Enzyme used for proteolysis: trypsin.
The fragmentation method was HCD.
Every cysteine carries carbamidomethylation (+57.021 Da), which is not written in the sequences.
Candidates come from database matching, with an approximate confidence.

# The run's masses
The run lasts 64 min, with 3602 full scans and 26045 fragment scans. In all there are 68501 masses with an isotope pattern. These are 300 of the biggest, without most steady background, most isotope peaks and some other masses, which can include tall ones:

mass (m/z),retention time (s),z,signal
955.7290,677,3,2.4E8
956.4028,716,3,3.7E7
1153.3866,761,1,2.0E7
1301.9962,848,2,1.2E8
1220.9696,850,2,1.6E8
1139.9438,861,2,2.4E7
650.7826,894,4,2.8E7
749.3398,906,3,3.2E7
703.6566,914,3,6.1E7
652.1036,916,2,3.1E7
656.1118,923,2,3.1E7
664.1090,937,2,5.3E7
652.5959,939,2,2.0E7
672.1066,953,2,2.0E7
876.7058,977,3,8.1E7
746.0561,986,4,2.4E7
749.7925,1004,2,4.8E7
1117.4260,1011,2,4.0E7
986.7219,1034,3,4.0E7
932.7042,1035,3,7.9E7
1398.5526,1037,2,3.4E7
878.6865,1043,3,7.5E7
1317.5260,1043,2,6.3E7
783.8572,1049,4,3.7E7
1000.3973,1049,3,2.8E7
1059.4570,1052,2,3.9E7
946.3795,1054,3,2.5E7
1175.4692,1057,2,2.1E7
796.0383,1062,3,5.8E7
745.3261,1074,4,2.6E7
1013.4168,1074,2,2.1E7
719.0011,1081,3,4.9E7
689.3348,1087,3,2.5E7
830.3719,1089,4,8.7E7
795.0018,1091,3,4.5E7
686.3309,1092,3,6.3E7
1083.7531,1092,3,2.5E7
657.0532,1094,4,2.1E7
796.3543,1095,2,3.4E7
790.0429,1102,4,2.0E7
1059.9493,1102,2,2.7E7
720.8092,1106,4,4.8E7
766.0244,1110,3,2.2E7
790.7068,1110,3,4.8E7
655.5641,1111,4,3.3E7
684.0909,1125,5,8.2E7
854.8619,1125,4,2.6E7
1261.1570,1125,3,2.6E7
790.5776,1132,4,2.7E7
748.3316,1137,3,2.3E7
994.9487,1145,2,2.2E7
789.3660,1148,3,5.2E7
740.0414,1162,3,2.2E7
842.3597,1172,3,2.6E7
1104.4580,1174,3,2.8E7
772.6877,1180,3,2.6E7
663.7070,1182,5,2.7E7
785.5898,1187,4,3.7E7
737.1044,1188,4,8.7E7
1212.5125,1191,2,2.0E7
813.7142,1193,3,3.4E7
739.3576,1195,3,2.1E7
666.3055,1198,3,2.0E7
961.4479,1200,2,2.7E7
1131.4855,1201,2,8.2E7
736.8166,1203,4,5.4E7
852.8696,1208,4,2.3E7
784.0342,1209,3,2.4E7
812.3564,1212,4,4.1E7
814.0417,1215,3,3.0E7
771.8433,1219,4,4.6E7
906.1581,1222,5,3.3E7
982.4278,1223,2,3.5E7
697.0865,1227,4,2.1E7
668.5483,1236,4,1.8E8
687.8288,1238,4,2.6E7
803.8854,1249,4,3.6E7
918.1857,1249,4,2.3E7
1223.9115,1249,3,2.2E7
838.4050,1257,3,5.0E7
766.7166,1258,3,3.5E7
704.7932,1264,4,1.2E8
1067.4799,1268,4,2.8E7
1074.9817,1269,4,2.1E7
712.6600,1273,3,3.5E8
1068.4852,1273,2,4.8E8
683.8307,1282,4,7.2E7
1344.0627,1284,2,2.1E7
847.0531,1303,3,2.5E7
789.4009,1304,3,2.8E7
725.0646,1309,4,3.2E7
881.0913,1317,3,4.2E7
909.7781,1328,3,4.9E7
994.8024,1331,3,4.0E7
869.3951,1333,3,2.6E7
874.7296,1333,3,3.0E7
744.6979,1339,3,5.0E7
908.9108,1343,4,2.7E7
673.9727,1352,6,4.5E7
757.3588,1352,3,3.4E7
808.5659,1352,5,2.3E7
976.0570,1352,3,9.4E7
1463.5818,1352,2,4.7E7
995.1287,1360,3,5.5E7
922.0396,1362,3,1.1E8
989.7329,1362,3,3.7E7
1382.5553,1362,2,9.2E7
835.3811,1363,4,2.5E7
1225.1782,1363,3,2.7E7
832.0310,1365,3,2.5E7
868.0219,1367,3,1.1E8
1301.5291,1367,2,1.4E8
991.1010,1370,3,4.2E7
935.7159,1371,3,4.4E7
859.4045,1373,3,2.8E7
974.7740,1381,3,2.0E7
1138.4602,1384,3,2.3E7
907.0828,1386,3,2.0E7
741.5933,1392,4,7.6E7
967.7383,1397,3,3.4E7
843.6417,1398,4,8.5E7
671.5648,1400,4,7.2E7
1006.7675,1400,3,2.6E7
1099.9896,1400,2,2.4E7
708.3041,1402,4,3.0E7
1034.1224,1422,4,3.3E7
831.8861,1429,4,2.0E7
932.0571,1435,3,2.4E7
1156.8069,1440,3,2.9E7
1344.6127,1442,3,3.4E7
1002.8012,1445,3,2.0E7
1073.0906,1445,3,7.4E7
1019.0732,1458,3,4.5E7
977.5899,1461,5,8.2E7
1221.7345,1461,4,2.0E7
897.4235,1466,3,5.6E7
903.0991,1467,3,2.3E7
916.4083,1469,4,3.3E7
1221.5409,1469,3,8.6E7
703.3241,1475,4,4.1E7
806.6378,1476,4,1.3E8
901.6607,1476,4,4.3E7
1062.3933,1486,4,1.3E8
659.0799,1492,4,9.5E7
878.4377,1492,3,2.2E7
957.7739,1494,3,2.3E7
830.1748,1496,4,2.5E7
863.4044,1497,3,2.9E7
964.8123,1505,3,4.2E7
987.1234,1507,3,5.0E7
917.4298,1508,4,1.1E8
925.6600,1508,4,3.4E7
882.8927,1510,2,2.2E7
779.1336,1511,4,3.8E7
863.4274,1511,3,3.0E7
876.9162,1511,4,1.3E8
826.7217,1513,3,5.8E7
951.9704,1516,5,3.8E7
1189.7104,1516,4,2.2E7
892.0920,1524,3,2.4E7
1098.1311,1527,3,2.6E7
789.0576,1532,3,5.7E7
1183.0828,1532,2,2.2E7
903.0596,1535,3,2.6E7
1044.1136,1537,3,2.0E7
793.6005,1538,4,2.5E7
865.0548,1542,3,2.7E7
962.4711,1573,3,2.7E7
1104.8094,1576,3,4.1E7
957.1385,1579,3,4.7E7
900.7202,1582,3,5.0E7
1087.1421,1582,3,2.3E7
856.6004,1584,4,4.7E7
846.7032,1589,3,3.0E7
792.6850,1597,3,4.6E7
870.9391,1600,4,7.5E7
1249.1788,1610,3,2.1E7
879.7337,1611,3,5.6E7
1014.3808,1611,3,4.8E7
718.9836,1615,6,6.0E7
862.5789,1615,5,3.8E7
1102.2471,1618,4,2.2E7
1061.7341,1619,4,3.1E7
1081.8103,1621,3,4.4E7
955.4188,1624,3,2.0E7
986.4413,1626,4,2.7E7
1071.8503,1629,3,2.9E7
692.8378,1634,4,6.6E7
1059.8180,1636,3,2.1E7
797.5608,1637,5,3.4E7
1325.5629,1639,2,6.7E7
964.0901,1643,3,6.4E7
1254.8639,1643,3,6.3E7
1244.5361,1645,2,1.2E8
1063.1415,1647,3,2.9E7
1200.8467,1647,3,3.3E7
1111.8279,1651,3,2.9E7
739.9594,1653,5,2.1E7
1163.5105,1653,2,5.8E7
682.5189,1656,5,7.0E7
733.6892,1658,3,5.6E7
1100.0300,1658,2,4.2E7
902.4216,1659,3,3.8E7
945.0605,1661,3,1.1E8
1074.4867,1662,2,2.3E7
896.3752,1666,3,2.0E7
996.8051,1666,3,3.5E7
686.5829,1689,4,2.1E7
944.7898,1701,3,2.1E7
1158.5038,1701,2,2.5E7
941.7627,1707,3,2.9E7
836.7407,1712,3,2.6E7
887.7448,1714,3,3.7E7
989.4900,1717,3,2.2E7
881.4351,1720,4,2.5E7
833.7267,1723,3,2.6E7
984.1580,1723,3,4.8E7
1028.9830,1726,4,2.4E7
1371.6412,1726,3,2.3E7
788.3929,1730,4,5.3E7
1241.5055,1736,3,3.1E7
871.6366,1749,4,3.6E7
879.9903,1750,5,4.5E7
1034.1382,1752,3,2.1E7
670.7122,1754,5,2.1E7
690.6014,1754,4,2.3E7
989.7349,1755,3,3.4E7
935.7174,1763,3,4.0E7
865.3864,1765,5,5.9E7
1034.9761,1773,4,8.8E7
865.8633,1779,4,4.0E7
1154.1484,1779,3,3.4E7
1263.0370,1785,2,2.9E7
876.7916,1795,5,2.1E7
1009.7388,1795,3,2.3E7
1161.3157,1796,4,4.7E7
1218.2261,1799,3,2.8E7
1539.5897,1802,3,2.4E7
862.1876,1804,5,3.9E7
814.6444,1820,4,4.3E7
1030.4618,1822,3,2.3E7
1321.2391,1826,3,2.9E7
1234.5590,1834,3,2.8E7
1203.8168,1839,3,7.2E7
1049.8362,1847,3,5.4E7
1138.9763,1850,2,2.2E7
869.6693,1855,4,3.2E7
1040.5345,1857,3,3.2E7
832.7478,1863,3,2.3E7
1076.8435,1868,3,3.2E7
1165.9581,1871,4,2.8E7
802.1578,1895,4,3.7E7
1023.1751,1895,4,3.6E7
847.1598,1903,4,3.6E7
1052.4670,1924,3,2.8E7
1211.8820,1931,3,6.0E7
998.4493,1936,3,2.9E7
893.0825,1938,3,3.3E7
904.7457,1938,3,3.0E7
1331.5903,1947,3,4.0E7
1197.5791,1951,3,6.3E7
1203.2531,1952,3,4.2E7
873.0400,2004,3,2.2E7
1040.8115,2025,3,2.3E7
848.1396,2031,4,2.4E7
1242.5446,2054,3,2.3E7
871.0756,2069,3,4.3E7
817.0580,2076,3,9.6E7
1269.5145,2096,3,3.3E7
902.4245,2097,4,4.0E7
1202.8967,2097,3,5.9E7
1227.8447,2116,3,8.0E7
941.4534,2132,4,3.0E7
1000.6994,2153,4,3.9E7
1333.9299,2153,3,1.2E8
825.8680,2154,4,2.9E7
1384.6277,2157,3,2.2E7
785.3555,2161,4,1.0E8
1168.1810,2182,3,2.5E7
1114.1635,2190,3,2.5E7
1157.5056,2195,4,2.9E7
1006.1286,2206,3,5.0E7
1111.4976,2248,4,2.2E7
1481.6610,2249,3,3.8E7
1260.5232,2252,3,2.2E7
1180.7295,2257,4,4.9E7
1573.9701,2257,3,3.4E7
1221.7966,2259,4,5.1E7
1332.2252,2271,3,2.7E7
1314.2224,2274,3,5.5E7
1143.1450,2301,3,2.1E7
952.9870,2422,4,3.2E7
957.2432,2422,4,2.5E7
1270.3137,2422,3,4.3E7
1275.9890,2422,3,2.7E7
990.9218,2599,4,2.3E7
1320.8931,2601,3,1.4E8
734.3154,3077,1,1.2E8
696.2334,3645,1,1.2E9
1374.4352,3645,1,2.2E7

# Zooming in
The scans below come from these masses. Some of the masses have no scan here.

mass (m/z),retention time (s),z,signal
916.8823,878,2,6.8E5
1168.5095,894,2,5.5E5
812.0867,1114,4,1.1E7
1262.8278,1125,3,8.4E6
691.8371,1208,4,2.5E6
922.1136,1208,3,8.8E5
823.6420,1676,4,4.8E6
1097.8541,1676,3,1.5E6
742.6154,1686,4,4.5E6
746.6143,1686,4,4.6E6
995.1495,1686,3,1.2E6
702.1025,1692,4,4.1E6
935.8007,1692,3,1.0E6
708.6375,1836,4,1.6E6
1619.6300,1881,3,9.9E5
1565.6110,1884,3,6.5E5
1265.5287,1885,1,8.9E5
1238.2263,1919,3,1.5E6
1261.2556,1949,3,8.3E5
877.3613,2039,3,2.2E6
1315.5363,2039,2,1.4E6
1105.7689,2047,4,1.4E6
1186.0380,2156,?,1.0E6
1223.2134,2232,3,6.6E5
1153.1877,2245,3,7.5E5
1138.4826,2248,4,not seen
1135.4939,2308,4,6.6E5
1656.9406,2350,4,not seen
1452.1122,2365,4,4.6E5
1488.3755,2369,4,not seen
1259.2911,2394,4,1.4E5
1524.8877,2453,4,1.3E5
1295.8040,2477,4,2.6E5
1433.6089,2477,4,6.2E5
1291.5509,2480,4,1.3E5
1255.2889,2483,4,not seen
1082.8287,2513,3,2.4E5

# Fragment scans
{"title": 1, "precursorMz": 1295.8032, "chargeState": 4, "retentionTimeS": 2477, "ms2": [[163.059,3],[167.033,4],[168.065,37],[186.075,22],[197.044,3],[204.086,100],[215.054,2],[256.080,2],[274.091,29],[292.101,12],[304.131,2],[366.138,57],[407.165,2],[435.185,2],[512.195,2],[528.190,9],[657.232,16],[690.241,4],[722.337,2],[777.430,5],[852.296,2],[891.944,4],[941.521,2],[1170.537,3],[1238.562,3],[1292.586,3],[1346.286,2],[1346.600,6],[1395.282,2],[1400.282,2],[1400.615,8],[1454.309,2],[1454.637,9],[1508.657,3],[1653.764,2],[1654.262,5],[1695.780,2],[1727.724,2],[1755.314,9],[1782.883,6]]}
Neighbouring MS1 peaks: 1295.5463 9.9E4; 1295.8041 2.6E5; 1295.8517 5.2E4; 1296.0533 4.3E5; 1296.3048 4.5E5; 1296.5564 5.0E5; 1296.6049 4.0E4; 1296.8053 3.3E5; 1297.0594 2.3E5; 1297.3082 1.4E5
Possible sequences: none found

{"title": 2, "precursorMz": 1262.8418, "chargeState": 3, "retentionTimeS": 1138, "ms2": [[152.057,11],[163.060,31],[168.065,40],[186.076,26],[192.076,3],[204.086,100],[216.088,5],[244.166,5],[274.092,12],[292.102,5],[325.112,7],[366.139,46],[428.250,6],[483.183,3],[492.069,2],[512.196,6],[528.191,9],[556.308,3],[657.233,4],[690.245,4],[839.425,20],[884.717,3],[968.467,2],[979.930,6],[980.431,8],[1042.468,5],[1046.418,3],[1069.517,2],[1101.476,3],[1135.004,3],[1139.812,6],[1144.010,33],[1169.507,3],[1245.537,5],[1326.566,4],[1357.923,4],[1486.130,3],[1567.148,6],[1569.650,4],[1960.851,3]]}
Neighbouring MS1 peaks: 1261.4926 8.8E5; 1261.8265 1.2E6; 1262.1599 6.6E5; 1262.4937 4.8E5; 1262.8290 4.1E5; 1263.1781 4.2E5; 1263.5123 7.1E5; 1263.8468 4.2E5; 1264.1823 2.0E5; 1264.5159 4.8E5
Possible sequences:
1. QDQQLQNCTEPGEQPSPK with an N-glycan of about 1703 Da, composition not settled - 90%
Annotation:
168.07,ox HexNAc-2H2O
186.08,ox HexNAc-H2O
204.09,ox HexNAc
244.17,y2
366.14,ox HexHexNAc
428.25,y4
483.18,b4-NH3
528.19,ox Hex2HexNAc
556.31,y5
839.43,y8
884.72,Y3(3+)
968.47,y9
1042.47,Y0(2+)
1069.52,y10
1144.01,Y1(2+)
1326.57,y12-NH3

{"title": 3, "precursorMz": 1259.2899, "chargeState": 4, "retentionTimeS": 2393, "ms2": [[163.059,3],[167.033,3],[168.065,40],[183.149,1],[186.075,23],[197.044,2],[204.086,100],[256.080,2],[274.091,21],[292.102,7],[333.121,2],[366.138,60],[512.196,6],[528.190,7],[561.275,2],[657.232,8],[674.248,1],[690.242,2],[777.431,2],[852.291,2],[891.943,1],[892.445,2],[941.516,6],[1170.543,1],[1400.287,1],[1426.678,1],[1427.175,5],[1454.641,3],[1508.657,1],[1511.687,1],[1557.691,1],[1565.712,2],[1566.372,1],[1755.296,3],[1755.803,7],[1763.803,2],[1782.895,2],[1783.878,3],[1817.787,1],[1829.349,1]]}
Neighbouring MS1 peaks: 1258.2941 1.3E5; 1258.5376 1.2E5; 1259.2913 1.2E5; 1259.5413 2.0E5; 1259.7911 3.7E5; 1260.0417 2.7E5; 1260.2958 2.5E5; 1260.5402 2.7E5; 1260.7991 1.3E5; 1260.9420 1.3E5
Possible sequences: unassigned

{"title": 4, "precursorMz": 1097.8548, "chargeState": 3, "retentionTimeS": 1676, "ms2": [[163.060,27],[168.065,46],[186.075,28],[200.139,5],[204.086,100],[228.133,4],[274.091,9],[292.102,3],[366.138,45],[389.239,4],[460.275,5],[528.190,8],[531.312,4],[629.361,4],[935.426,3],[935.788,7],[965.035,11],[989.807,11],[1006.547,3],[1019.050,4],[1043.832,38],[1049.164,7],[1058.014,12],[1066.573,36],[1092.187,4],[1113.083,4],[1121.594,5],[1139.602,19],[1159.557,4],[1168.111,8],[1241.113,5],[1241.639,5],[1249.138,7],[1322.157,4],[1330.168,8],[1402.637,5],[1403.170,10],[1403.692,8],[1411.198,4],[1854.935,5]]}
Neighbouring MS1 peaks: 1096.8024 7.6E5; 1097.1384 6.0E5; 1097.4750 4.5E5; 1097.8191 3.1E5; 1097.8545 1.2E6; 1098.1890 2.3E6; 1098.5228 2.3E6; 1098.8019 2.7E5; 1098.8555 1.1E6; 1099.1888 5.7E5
Possible sequences:
1. NLEKNSTKQEILAALEK, glycosylated (about 1362 Da of glycan, composition uncertain) - 90%
Annotation:
168.07,ox HexNAc-2H2O
186.08,ox HexNAc-H2O
200.14,a2
204.09,ox HexNAc
228.13,b2
366.14,ox HexHexNAc
389.24,y3
460.28,y4
528.19,ox Hex2HexNAc
531.31,y5
965.04,Y0(2+)
1066.57,Y1(2+)
1139.60,Y1+Fuc(2+)
1168.11,Y2(2+)
1249.14,Y3(2+)
1330.17,Y4(2+)
1411.20,Y5(2+)

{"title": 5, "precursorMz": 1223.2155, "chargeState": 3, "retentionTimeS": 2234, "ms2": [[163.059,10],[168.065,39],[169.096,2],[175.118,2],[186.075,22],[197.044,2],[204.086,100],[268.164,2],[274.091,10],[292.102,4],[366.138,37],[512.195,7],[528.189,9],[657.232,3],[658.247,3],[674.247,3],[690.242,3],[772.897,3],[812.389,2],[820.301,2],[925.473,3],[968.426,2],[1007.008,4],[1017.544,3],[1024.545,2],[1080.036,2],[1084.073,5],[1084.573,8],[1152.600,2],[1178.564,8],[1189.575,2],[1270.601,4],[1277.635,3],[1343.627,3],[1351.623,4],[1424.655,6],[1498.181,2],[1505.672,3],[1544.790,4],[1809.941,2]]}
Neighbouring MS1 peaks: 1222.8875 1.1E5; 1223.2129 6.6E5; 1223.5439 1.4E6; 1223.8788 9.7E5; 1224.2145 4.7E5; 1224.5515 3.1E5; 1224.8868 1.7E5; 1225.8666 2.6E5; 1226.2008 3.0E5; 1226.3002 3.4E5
Possible sequences:
1. LNDTTLQVLNTWYTK carrying about 1858 Da of N-glycan of unsettled composition - 90%
Annotation:
168.07,ox HexNAc-2H2O
186.08,ox HexNAc-H2O
204.09,ox HexNAc
366.14,ox HexHexNAc
512.20,ox HexHexNAcFuc
528.19,ox Hex2HexNAc
812.39,y6
925.47,y7
1007.01,Y1(2+)
1024.55,y8
1080.04,Y1+Fuc(2+)
1152.60,y9
1189.58,Y3(2+)
1270.60,Y4(2+)
1351.62,Y5(2+)
1544.79,b13-H2O
1809.94,Y0

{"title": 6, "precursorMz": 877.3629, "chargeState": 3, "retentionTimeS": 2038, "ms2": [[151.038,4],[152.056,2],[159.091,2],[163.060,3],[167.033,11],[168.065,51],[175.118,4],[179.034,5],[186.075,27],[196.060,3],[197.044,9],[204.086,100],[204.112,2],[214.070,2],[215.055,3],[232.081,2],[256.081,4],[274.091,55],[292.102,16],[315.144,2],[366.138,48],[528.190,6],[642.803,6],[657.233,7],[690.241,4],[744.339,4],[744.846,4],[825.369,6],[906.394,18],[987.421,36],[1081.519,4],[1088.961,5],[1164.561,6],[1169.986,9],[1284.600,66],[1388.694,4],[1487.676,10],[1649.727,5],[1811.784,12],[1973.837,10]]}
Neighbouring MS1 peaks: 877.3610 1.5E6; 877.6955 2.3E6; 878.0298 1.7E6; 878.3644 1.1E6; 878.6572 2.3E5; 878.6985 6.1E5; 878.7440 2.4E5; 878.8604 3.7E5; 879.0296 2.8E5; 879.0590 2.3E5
Possible sequences:
1. WQMN(HexNAc3Hex4NeuAc1)FTVR - 90%
Annotation:
159.09,imm. W
168.07,ox HexNAc-2H2O
175.12,y1
186.08,ox HexNAc-H2O
204.09,ox HexNAc
274.09,ox NeuAc-H2O
292.10,ox NeuAc
315.14,b2
366.14,ox HexHexNAc
528.19,ox Hex2HexNAc
642.80,Y1(2+)
657.23,ox HexHexNAcNeuAc
744.34,Y2(2+)
744.85,Y2(2+) 13C
825.37,Y3(2+)
906.39,Y4(2+)
987.42,Y5(2+)
1081.52,Y0
1284.60,Y1
1487.68,Y2
1649.73,Y3
1811.78,Y4
1973.84,Y5

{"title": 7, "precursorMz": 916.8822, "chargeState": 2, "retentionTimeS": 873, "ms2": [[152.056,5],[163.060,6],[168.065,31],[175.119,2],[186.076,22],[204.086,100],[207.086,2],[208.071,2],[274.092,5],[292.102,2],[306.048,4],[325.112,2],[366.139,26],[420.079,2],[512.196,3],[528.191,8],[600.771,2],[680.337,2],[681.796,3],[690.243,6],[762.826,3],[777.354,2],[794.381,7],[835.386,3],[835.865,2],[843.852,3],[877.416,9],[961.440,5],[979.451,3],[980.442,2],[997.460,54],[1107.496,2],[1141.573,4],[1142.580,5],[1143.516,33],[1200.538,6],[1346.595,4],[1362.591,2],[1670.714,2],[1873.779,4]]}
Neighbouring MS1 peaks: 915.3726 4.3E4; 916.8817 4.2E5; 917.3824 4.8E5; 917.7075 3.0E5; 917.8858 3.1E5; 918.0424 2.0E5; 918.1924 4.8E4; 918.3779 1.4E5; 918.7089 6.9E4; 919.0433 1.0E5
Possible sequences:
1. NSTVMSR carrying about 1038 Da of N-glycan of unsettled composition - 90%
Annotation:
168.07,ox HexNAc-2H2O
175.12,y1
186.08,ox HexNAc-H2O
204.09,ox HexNAc
366.14,ox HexHexNAc
512.20,ox HexHexNAcFuc
528.19,ox Hex2HexNAc
600.77,Y2(2+)
680.34,y6
681.80,Y3(2+)
762.83,Y4(2+)
794.38,Y0
843.85,Y5(2+)
997.46,Y1
1143.52,Y1+Fuc
1200.54,Y2
1346.60,Y2+Fuc
1362.59,Y3

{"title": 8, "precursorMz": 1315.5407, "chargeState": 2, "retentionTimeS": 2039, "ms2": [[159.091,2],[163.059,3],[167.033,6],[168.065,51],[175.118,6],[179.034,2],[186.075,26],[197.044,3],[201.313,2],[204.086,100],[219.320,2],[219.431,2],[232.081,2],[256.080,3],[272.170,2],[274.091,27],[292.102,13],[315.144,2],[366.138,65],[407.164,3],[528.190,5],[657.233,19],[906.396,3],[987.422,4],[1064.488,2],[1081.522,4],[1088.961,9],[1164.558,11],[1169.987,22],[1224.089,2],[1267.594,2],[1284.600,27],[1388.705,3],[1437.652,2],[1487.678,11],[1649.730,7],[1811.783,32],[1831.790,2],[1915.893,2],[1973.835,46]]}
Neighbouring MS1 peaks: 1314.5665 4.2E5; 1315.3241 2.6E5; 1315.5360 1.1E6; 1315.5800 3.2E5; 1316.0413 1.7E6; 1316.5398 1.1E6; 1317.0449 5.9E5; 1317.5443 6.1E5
Possible sequences:
1. WQMN(HexNAc3Hex4NeuAc1)FTVR - 90%
Annotation:
159.09,imm. W
168.07,ox HexNAc-2H2O
175.12,y1
186.08,ox HexNAc-H2O
204.09,ox HexNAc
274.09,ox NeuAc-H2O
292.10,ox NeuAc
315.14,b2
366.14,ox HexHexNAc
528.19,ox Hex2HexNAc
657.23,ox HexHexNAcNeuAc
906.40,Y4(2+)
987.42,Y5(2+)
1081.52,Y0
1284.60,Y1
1487.68,Y2
1649.73,Y3
1811.78,Y4
1973.84,Y5

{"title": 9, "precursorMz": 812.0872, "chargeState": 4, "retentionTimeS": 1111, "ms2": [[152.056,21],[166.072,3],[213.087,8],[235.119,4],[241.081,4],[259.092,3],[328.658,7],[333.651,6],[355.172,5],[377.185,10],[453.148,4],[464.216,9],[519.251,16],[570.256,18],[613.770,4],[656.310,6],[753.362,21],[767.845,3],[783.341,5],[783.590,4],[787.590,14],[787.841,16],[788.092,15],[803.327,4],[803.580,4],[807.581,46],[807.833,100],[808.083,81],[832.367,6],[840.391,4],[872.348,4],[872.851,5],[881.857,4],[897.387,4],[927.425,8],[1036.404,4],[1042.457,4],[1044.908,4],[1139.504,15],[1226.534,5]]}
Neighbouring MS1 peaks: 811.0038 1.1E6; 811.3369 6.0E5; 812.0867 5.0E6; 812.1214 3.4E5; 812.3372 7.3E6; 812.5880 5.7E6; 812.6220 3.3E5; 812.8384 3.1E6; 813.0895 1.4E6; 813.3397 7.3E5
Possible sequences:
1. ERS(ph)PEGPREEEAAGGEEESPDSSPHGEASR - 80%
Annotation:
213.09,internal-PD
235.12,internal-PH
241.08,internal-EE-H2O
259.09,internal-EE
328.66,y6(2+)
355.17,b3-H3PO4
377.19,y7(2+)
453.15,b3
464.22,y9(2+)
519.25,y5
570.26,y11(2+)
613.77,y12(2+)
656.31,y6
753.36,y7
767.85,b15-H3PO4(2+)
787.59,p-H3PO4(4+)
787.84,p-H3PO4(4+) 13C
788.09,p-H3PO4(4+) 13C2
807.58,p-H2O(4+)
807.83,p-NH3(4+)
808.08,p-NH3(4+) 13C
832.37,b16-H3PO4(2+)
840.39,y8
872.35,b16-H2O(2+)
872.85,b16-H2O(2+) 13C
927.43,y9
1042.46,y10
1044.91,b19-H2O(2+)
1139.50,y11
1226.53,y12

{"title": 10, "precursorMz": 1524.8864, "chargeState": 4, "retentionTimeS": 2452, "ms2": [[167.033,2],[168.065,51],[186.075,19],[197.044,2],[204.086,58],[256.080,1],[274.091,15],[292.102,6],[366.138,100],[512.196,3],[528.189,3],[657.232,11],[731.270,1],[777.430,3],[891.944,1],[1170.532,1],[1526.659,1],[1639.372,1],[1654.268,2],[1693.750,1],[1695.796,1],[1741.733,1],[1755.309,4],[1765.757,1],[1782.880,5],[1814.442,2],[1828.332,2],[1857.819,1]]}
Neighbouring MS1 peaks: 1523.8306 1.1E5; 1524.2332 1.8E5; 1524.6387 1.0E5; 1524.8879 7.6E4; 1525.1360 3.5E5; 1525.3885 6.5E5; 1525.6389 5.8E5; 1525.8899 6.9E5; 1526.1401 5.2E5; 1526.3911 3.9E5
Possible sequences: unknown

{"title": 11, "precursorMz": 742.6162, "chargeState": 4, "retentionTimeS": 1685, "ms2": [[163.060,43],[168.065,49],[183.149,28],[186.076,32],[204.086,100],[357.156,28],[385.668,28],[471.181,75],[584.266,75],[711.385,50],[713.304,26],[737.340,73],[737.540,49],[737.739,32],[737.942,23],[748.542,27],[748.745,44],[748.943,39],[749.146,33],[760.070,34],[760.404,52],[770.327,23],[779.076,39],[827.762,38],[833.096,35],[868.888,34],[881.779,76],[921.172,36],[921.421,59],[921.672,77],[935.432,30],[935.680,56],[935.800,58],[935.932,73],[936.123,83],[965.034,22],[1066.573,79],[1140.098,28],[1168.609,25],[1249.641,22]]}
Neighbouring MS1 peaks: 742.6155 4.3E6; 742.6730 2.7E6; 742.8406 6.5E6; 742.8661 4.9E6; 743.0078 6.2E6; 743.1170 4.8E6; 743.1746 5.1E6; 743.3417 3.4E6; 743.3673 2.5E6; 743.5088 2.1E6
Possible sequences: no peptide assigned

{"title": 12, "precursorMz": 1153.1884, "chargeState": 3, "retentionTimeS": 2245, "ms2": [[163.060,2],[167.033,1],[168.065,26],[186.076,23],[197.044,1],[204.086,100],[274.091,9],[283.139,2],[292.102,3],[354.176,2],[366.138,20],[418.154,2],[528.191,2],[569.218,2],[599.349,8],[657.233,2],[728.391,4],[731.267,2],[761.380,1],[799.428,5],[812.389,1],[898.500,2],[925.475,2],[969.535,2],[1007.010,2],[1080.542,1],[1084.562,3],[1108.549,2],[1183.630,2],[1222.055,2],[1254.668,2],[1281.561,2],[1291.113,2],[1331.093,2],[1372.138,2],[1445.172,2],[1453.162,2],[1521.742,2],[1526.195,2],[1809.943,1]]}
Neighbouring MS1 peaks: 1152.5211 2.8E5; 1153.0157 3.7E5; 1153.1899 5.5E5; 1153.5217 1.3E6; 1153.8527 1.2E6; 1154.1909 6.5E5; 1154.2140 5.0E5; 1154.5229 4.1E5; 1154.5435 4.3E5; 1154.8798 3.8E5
Possible sequences: no reliable match

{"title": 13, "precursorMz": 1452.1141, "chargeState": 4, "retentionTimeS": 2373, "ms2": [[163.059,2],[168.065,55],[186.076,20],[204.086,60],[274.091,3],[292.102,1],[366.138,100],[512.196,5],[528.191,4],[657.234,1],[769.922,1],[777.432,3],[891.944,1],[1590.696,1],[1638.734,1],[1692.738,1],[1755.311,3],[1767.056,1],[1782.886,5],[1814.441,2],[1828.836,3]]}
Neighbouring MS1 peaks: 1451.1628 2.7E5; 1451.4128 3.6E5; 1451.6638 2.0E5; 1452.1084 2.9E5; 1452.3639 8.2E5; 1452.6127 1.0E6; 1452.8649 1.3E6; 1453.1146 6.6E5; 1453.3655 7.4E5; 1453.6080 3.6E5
Possible sequences: no confident match

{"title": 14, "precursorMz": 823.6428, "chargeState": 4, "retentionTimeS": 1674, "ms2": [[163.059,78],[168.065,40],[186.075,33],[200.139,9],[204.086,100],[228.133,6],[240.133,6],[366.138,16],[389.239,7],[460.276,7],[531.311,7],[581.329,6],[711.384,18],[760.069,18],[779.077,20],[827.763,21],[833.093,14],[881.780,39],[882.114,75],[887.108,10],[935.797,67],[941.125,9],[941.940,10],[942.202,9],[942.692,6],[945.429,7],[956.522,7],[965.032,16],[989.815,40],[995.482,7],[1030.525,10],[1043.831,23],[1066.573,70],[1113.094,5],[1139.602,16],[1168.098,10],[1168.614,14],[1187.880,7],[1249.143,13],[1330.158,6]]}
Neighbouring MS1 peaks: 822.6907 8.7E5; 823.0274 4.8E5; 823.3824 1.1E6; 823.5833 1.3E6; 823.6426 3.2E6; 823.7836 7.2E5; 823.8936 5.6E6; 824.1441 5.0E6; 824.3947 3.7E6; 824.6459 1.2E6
Possible sequences:
1. NLEKN(HexNAc2Hex5Fuc1)STKQEILAALEK - 90%
Annotation:
168.07,ox HexNAc-2H2O
186.08,ox HexNAc-H2O
200.14,a2
204.09,ox HexNAc
228.13,b2
366.14,ox HexHexNAc
389.24,y3
460.28,y4
531.31,y5
711.38,Y1(3+)
760.07,Y1+Fuc(3+)
779.08,Y2(3+)
827.76,Y2+Fuc(3+)
833.09,Y3(3+)
887.11,Y4(3+)
941.13,Y5(3+)
965.03,Y0(2+)
1066.57,Y1(2+)
1139.60,Y1+Fuc(2+)
1168.10,Y2(2+)
1249.14,Y3(2+)
1330.16,Y4(2+)

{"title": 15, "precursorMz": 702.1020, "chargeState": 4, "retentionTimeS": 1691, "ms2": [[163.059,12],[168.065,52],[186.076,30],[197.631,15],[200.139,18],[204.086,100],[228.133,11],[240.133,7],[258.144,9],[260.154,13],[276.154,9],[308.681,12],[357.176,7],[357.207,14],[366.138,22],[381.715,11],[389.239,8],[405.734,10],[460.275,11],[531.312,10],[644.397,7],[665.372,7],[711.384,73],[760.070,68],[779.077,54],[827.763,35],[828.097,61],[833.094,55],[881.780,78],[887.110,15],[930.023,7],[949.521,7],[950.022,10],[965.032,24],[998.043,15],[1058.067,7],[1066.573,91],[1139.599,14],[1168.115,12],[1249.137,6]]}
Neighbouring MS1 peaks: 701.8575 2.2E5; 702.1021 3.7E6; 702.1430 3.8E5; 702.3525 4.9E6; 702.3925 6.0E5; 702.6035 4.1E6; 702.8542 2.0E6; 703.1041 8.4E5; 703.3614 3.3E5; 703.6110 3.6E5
Possible sequences:
1. NLEKN(HexNAc2Hex2Fuc1)STKQEILAALEK - 90%
Annotation:
168.07,ox HexNAc-2H2O
186.08,ox HexNAc-H2O
200.14,a2
204.09,ox HexNAc
228.13,b2
258.14,y2-H2O
276.15,y2
357.18,b3
366.14,ox HexHexNAc
389.24,y3
460.28,y4
531.31,y5
644.40,y6
711.38,Y1(3+)
760.07,Y1+Fuc(3+)
779.08,Y2(3+)
827.76,Y2+Fuc(3+)
828.10,Y2+Fuc(3+) 13C
833.09,Y3(3+)
887.11,Y4(3+)
965.03,Y0(2+)
1066.57,Y1(2+)
1139.60,Y1+Fuc(2+)
1168.12,Y2(2+)
1249.14,Y3(2+)

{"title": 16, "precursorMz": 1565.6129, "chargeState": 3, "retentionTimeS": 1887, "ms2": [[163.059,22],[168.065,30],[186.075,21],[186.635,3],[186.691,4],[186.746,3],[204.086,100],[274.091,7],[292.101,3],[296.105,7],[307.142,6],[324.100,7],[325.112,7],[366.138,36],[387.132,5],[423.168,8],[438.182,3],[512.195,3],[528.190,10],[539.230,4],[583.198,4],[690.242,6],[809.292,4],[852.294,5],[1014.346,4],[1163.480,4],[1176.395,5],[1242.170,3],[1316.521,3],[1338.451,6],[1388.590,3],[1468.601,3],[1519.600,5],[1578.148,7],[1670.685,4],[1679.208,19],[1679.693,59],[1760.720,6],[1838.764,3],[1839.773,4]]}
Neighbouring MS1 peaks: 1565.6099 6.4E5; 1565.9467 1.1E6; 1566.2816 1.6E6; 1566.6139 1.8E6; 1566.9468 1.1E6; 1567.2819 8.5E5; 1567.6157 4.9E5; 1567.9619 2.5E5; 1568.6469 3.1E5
Possible sequences: no confident match

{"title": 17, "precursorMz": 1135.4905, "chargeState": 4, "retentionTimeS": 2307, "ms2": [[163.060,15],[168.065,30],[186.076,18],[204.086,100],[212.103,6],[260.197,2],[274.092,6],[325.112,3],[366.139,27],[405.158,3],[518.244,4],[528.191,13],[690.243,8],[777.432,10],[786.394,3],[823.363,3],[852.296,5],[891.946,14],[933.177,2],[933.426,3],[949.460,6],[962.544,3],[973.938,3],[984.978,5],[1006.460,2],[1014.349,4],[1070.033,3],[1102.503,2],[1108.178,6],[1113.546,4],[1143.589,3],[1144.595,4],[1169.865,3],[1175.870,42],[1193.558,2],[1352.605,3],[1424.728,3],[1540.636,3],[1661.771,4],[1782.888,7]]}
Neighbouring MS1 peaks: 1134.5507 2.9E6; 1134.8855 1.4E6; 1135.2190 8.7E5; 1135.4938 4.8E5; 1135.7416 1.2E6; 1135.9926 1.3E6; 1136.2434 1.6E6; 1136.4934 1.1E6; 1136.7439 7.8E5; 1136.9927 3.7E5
Possible sequences:
1. FTADM(ox)LQNCSGLADPNFGFEEGKPCFIIK carrying about 1216 Da of N-glycan of unsettled composition - 90%
Annotation:
168.07,ox HexNAc-2H2O
186.08,ox HexNAc-H2O
204.09,ox HexNAc
212.10,internal-PN
260.20,y2
366.14,ox HexHexNAc
405.16,internal-PCF
518.24,internal-PCFI
528.19,ox Hex2HexNAc
777.43,y6
786.39,y13(2+)
823.36,b7
891.95,y15(2+)
949.46,y16(2+)
962.54,y8
984.98,y17(2+)
1070.03,y19(2+)
1108.18,Y0(3+)
1113.55,y20(2+)
1175.87,Y1(3+)
1193.56,y21(2+)
1424.73,y12
1540.64,b14
1661.77,Y0(2+)
1782.89,y15

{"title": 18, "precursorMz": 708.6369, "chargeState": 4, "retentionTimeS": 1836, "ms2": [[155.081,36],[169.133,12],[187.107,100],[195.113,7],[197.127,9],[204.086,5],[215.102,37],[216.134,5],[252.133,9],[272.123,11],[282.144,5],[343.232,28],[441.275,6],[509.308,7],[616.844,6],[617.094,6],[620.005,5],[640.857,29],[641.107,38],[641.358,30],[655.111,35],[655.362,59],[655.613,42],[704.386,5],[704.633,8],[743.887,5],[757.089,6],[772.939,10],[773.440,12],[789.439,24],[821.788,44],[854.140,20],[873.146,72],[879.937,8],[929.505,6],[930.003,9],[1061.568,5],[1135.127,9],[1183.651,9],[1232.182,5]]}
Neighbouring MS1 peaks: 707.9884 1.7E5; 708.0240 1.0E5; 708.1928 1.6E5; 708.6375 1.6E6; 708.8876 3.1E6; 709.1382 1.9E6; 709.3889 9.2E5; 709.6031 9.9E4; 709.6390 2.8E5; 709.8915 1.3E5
Possible sequences:
1. DVGPPPPVSKPSEPRPSPEPQISIPVK - 90%
Annotation:
155.08,internal-GP
169.13,internal-PV-CO
187.11,a2
195.11,internal-PP
197.13,internal-PV
215.10,b2
216.13,internal-SK
252.13,internal-GPP
272.12,b3
282.14,internal-PSP
343.23,y3
441.28,y8(2+)
509.31,internal-PPVSK
620.01,y17(3+)
640.86,y24(4+)
641.11,y24(4+) 13C
641.36,y24(4+) 13C2
655.11,y25(4+)
655.36,y25(4+) 13C
655.61,y25(4+) 13C2
704.39,p-NH3(4+)
704.63,p-NH3(4+) 13C
757.09,y21(3+)
772.94,y14(2+)
773.44,y14(2+) 13C
789.44,y22(3+)
821.79,y23(3+)
854.14,y24(3+)
873.15,y25(3+)
929.51,y17(2+)
930.00,y17(2+) 13C
1135.13,y21(2+)
1183.65,y22(2+)
1232.18,y23(2+)

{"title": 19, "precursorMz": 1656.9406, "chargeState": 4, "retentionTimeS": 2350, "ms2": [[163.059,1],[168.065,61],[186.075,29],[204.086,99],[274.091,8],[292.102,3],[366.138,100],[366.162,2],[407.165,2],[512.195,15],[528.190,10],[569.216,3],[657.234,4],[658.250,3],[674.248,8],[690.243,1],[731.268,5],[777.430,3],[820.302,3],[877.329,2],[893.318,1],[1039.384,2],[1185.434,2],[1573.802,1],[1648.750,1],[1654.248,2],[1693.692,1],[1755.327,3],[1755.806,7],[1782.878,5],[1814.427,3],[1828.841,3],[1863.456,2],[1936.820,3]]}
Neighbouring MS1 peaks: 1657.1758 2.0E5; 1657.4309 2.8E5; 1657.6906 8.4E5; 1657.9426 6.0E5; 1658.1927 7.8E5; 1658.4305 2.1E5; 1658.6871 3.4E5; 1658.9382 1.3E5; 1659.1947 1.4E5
Possible sequences: not identified

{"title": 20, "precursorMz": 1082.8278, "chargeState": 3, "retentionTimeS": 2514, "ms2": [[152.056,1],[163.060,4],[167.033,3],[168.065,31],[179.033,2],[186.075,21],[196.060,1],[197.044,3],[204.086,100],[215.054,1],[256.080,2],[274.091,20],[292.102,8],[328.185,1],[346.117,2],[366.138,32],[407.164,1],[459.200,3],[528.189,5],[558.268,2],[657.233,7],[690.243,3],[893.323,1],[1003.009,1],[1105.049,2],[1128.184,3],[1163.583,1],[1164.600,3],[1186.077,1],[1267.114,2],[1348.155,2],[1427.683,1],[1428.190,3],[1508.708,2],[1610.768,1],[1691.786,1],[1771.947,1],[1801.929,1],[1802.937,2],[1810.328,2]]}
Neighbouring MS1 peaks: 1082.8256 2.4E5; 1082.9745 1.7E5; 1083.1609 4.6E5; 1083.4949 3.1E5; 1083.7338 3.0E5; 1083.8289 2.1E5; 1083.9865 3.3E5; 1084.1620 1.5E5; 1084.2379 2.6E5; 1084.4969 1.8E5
Possible sequences: no confident match

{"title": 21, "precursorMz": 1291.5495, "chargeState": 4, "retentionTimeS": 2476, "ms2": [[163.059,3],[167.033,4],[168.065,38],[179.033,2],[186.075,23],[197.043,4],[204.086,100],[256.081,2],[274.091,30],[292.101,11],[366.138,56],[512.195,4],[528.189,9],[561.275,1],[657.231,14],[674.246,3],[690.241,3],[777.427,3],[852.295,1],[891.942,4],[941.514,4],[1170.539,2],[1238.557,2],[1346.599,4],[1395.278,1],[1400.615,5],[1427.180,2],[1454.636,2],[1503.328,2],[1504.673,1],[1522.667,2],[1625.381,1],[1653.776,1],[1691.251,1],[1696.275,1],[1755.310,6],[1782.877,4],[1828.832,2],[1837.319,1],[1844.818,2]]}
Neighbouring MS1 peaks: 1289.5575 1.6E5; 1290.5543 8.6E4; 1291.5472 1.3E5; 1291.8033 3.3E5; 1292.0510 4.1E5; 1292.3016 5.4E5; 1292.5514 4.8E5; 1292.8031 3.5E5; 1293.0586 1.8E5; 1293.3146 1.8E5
Possible sequences: none found

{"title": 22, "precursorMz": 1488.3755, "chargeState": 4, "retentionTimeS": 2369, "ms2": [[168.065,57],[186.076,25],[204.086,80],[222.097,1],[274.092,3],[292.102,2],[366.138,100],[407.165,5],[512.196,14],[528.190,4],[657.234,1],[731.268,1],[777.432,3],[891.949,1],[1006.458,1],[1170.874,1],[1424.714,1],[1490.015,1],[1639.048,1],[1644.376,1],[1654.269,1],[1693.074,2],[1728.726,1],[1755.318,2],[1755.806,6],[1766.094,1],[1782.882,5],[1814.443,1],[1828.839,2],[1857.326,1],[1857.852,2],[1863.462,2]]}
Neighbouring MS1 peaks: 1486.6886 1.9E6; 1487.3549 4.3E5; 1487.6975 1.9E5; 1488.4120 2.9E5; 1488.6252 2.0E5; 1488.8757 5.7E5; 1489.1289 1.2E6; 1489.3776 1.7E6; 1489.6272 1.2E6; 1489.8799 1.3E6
Possible sequences: unassigned

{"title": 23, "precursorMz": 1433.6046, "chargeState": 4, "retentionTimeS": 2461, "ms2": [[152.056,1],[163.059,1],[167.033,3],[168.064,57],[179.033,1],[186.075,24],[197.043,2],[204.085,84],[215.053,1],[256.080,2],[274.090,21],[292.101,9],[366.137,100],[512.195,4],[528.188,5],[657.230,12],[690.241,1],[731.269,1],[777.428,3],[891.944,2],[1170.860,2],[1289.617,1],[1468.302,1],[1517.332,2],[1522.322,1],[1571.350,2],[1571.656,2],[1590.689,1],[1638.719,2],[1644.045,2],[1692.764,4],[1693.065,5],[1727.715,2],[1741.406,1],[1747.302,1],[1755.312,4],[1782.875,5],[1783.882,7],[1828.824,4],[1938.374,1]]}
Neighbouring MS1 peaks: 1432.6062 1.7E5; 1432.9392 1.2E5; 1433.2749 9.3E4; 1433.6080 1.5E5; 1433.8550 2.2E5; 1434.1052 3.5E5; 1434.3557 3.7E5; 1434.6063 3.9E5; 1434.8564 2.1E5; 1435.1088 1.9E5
Possible sequences: no confident match

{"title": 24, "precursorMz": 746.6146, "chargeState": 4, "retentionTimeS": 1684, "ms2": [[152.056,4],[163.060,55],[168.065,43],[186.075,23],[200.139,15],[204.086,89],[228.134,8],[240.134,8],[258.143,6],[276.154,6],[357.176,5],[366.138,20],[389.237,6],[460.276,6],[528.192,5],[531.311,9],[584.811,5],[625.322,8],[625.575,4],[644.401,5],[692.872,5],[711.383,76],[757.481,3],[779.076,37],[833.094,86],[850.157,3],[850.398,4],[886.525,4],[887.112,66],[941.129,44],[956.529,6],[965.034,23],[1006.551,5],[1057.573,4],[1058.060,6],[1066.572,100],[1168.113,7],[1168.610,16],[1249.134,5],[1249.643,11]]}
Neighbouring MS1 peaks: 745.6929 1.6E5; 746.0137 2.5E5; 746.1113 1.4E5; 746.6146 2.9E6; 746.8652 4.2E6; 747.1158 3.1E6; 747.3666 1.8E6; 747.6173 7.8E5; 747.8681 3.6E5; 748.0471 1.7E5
Possible sequences:
1. NLEKN(HexNAc2Hex4)STKQEILAALEK - 90%
Annotation:
168.07,ox HexNAc-2H2O
186.08,ox HexNAc-H2O
200.14,a2
204.09,ox HexNAc
228.13,b2
258.14,y2-H2O
276.15,y2
357.18,b3
366.14,ox HexHexNAc
389.24,y3
460.28,y4
528.19,ox Hex2HexNAc
531.31,y5
644.40,y6
711.38,Y1(3+)
757.48,y7
779.08,Y2(3+)
833.09,Y3(3+)
886.53,y8
887.11,Y4(3+)
941.13,Y5(3+)
965.03,Y0(2+)
1066.57,Y1(2+)
1168.11,Y2(2+)
1168.61,Y2(2+) 13C
1249.13,Y3(2+)
1249.64,Y3(2+) 13C

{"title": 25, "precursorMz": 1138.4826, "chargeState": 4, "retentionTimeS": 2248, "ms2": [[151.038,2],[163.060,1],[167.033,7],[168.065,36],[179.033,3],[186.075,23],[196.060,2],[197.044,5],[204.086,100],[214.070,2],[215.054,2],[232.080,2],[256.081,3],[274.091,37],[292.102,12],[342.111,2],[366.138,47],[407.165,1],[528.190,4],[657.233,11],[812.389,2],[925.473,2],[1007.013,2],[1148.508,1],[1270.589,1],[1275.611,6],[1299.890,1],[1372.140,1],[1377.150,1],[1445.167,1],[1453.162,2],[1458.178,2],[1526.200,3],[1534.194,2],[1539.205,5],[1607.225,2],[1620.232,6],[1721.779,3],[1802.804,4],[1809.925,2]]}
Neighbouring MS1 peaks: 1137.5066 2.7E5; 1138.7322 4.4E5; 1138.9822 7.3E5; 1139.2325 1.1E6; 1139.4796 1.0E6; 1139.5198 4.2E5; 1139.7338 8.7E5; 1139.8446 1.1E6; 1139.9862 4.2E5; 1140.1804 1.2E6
Possible sequences: no reliable match

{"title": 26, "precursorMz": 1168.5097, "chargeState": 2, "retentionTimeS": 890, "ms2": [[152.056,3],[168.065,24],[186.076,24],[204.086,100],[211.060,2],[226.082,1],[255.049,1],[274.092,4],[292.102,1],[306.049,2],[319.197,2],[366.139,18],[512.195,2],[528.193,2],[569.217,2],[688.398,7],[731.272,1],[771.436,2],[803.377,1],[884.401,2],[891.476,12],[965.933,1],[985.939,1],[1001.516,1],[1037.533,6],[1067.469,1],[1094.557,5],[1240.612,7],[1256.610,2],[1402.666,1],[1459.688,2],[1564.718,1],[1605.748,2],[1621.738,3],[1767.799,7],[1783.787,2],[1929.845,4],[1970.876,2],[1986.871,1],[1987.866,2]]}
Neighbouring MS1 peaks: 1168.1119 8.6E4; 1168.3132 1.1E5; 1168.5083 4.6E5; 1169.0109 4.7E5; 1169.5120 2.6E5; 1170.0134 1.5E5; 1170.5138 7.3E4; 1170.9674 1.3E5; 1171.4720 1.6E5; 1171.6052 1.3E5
Possible sequences: unknown

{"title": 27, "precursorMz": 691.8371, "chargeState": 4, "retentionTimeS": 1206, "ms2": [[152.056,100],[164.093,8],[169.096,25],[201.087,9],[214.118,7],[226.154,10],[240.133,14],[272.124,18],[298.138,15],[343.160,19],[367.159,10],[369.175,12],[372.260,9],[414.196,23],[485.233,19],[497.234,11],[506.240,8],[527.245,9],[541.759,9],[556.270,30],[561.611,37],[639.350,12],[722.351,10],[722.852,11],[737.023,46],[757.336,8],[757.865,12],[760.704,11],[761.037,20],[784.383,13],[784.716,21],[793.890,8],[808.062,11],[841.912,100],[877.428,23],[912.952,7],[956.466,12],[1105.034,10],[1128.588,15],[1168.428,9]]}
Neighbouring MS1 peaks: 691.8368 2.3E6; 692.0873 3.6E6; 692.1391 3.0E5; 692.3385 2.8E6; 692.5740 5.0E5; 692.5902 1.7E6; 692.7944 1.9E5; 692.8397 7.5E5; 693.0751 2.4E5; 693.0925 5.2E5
Possible sequences:
1. AAEAAAAPAESAAPAAGEEPSKEEGEPKK - 90%
Annotation:
169.10,internal-AP
201.09,internal-AE
214.12,internal-AAA
226.15,internal-PK
240.13,internal-AAP
272.12,b3
298.14,internal-PAE
343.16,b4
369.18,internal-APAE
372.26,y3
414.20,b5
485.23,b6
527.25,internal-PAESAA
556.27,b7
561.61,y16(3+)
722.35,y13(2+)
722.85,y13(2+) 13C
737.02,y22(3+)
757.87,y14(2+)
760.70,y23(3+)
761.04,y23(3+) 13C
784.38,y24(3+)
784.72,y24(3+) 13C
808.06,y25(3+)
841.91,y16(2+)
877.43,y17(2+)
912.95,y18(2+)
956.47,y19(2+)
1105.03,y22(2+)
1128.59,y10

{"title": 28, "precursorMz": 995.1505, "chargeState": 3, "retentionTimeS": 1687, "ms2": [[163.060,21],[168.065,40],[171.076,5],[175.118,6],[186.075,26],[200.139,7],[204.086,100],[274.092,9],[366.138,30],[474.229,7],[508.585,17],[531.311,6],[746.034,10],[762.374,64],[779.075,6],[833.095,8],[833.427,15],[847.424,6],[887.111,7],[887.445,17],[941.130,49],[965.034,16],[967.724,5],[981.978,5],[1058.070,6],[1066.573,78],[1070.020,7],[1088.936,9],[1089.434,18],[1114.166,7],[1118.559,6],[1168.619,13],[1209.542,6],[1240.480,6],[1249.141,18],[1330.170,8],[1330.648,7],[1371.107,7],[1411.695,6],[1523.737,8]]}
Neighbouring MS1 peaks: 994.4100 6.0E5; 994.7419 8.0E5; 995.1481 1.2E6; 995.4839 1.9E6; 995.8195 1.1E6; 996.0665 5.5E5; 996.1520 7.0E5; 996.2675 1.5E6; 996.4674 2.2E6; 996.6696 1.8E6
Possible sequences: no reliable match

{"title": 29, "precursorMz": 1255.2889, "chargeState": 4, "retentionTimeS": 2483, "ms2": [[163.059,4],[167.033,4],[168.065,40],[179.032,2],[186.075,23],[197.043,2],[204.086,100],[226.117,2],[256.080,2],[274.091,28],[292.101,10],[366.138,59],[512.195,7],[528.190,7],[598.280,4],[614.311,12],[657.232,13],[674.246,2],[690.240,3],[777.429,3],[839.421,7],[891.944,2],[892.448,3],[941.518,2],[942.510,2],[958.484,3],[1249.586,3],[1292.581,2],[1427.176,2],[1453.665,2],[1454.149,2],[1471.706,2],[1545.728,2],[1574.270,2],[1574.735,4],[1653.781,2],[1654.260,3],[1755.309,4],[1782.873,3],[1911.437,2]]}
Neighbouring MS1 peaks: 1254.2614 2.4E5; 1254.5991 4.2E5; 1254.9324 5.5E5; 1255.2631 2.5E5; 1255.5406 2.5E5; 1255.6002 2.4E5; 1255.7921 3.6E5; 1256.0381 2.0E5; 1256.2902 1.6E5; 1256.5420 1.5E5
Possible sequences: no reliable match

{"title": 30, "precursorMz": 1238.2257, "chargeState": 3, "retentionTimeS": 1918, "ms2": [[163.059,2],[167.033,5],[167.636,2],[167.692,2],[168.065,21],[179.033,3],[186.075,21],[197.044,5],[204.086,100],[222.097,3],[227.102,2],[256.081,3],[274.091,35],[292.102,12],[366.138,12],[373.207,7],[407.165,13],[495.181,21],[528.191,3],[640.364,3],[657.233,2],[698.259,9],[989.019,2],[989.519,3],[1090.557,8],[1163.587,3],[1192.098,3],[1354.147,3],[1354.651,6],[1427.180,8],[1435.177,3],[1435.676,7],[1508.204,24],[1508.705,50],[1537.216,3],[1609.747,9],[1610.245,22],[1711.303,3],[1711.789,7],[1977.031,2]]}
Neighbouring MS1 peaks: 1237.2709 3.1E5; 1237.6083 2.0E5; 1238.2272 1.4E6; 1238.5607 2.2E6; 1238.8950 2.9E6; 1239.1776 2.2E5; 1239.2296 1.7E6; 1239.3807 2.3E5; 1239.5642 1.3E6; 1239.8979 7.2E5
Possible sequences: no confident match

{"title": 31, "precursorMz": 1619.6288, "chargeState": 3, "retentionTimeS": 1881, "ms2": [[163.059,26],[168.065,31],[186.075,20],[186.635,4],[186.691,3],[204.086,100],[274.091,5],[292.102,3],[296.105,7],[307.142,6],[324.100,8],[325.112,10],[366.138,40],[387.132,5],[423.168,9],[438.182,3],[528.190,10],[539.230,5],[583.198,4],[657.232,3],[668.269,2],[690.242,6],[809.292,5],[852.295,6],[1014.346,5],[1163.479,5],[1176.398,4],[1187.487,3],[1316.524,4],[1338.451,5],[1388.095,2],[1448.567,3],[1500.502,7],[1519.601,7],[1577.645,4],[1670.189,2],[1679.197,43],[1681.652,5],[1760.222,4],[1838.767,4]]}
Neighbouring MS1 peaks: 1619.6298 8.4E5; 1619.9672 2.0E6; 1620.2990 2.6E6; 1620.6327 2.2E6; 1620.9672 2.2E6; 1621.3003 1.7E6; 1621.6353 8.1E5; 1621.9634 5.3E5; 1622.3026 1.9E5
Possible sequences:
1. CYVCPEPTGVSDCVTIATCTTNETMCK carrying about 1703 Da of N-glycan of unsettled composition - 90%
Annotation:
168.07,ox HexNAc-2H2O
186.08,ox HexNAc-H2O
204.09,ox HexNAc
296.11,a2
307.14,y2
324.10,b2
366.14,ox HexHexNAc
387.13,internal-CPE
423.17,b3
438.18,y3
528.19,ox Hex2HexNAc
539.23,y4
583.20,b4
668.27,y5
809.29,b6
1163.48,b10
1187.49,Y2(3+)
1316.52,y11
1577.65,Y0(2+)
1679.20,Y1(2+)
1838.77,b16

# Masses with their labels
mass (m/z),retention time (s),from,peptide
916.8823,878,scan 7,"NSTVMSR, glycosylated (about 1038 Da of glycan, composition uncertain)"
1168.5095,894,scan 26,unassigned
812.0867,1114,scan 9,ERS(ph)PEGPREEEAAGGEEESPDSSPHGEASR (uncertain)
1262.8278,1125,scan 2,"QDQQLQNCTEPGEQPSPK with an N-glycan of about 1703 Da, composition not settled"
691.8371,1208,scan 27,AAEAAAAPAESAAPAAGEEPSKEEGEPKK
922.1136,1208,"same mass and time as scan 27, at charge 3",AAEAAAAPAESAAPAAGEEPSKEEGEPKK
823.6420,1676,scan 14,NLEKN(HexNAc2Hex5Fuc1)STKQEILAALEK
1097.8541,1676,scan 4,NLEKNSTKQEILAALEK plus an N-glycan near 1362 Da; its composition is open
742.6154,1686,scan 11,unassigned
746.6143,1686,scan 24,NLEKN(HexNAc2Hex4)STKQEILAALEK
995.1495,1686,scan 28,unassigned
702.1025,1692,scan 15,NLEKN(HexNAc2Hex2Fuc1)STKQEILAALEK
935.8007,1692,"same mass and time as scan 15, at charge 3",NLEKN(HexNAc2Hex2Fuc1)STKQEILAALEK
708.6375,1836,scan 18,DVGPPPPVSKPSEPRPSPEPQISIPVK
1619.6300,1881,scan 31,"CYVCPEPTGVSDCVTIATCTTNETMCK, glycosylated (about 1703 Da of glycan, composition uncertain)"
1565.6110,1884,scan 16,unassigned
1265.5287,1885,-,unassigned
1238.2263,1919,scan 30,unassigned
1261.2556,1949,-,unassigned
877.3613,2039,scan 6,WQMN(HexNAc3Hex4NeuAc1)FTVR
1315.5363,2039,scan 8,WQMN(HexNAc3Hex4NeuAc1)FTVR
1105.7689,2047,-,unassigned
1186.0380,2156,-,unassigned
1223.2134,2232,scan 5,"LNDTTLQVLNTWYTK with an N-glycan of about 1858 Da, composition not settled"
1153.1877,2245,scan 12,unassigned
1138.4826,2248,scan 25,unassigned
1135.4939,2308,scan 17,FTADM(ox)LQNCSGLADPNFGFEEGKPCFIIK plus an N-glycan near 1216 Da; its composition is open
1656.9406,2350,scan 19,unassigned
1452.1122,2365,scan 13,unassigned
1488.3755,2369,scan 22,unassigned
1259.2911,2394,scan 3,unassigned
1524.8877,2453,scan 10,unassigned
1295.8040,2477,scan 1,unassigned
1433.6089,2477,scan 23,unassigned
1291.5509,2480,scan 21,unassigned
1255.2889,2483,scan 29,unassigned
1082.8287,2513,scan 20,unassigned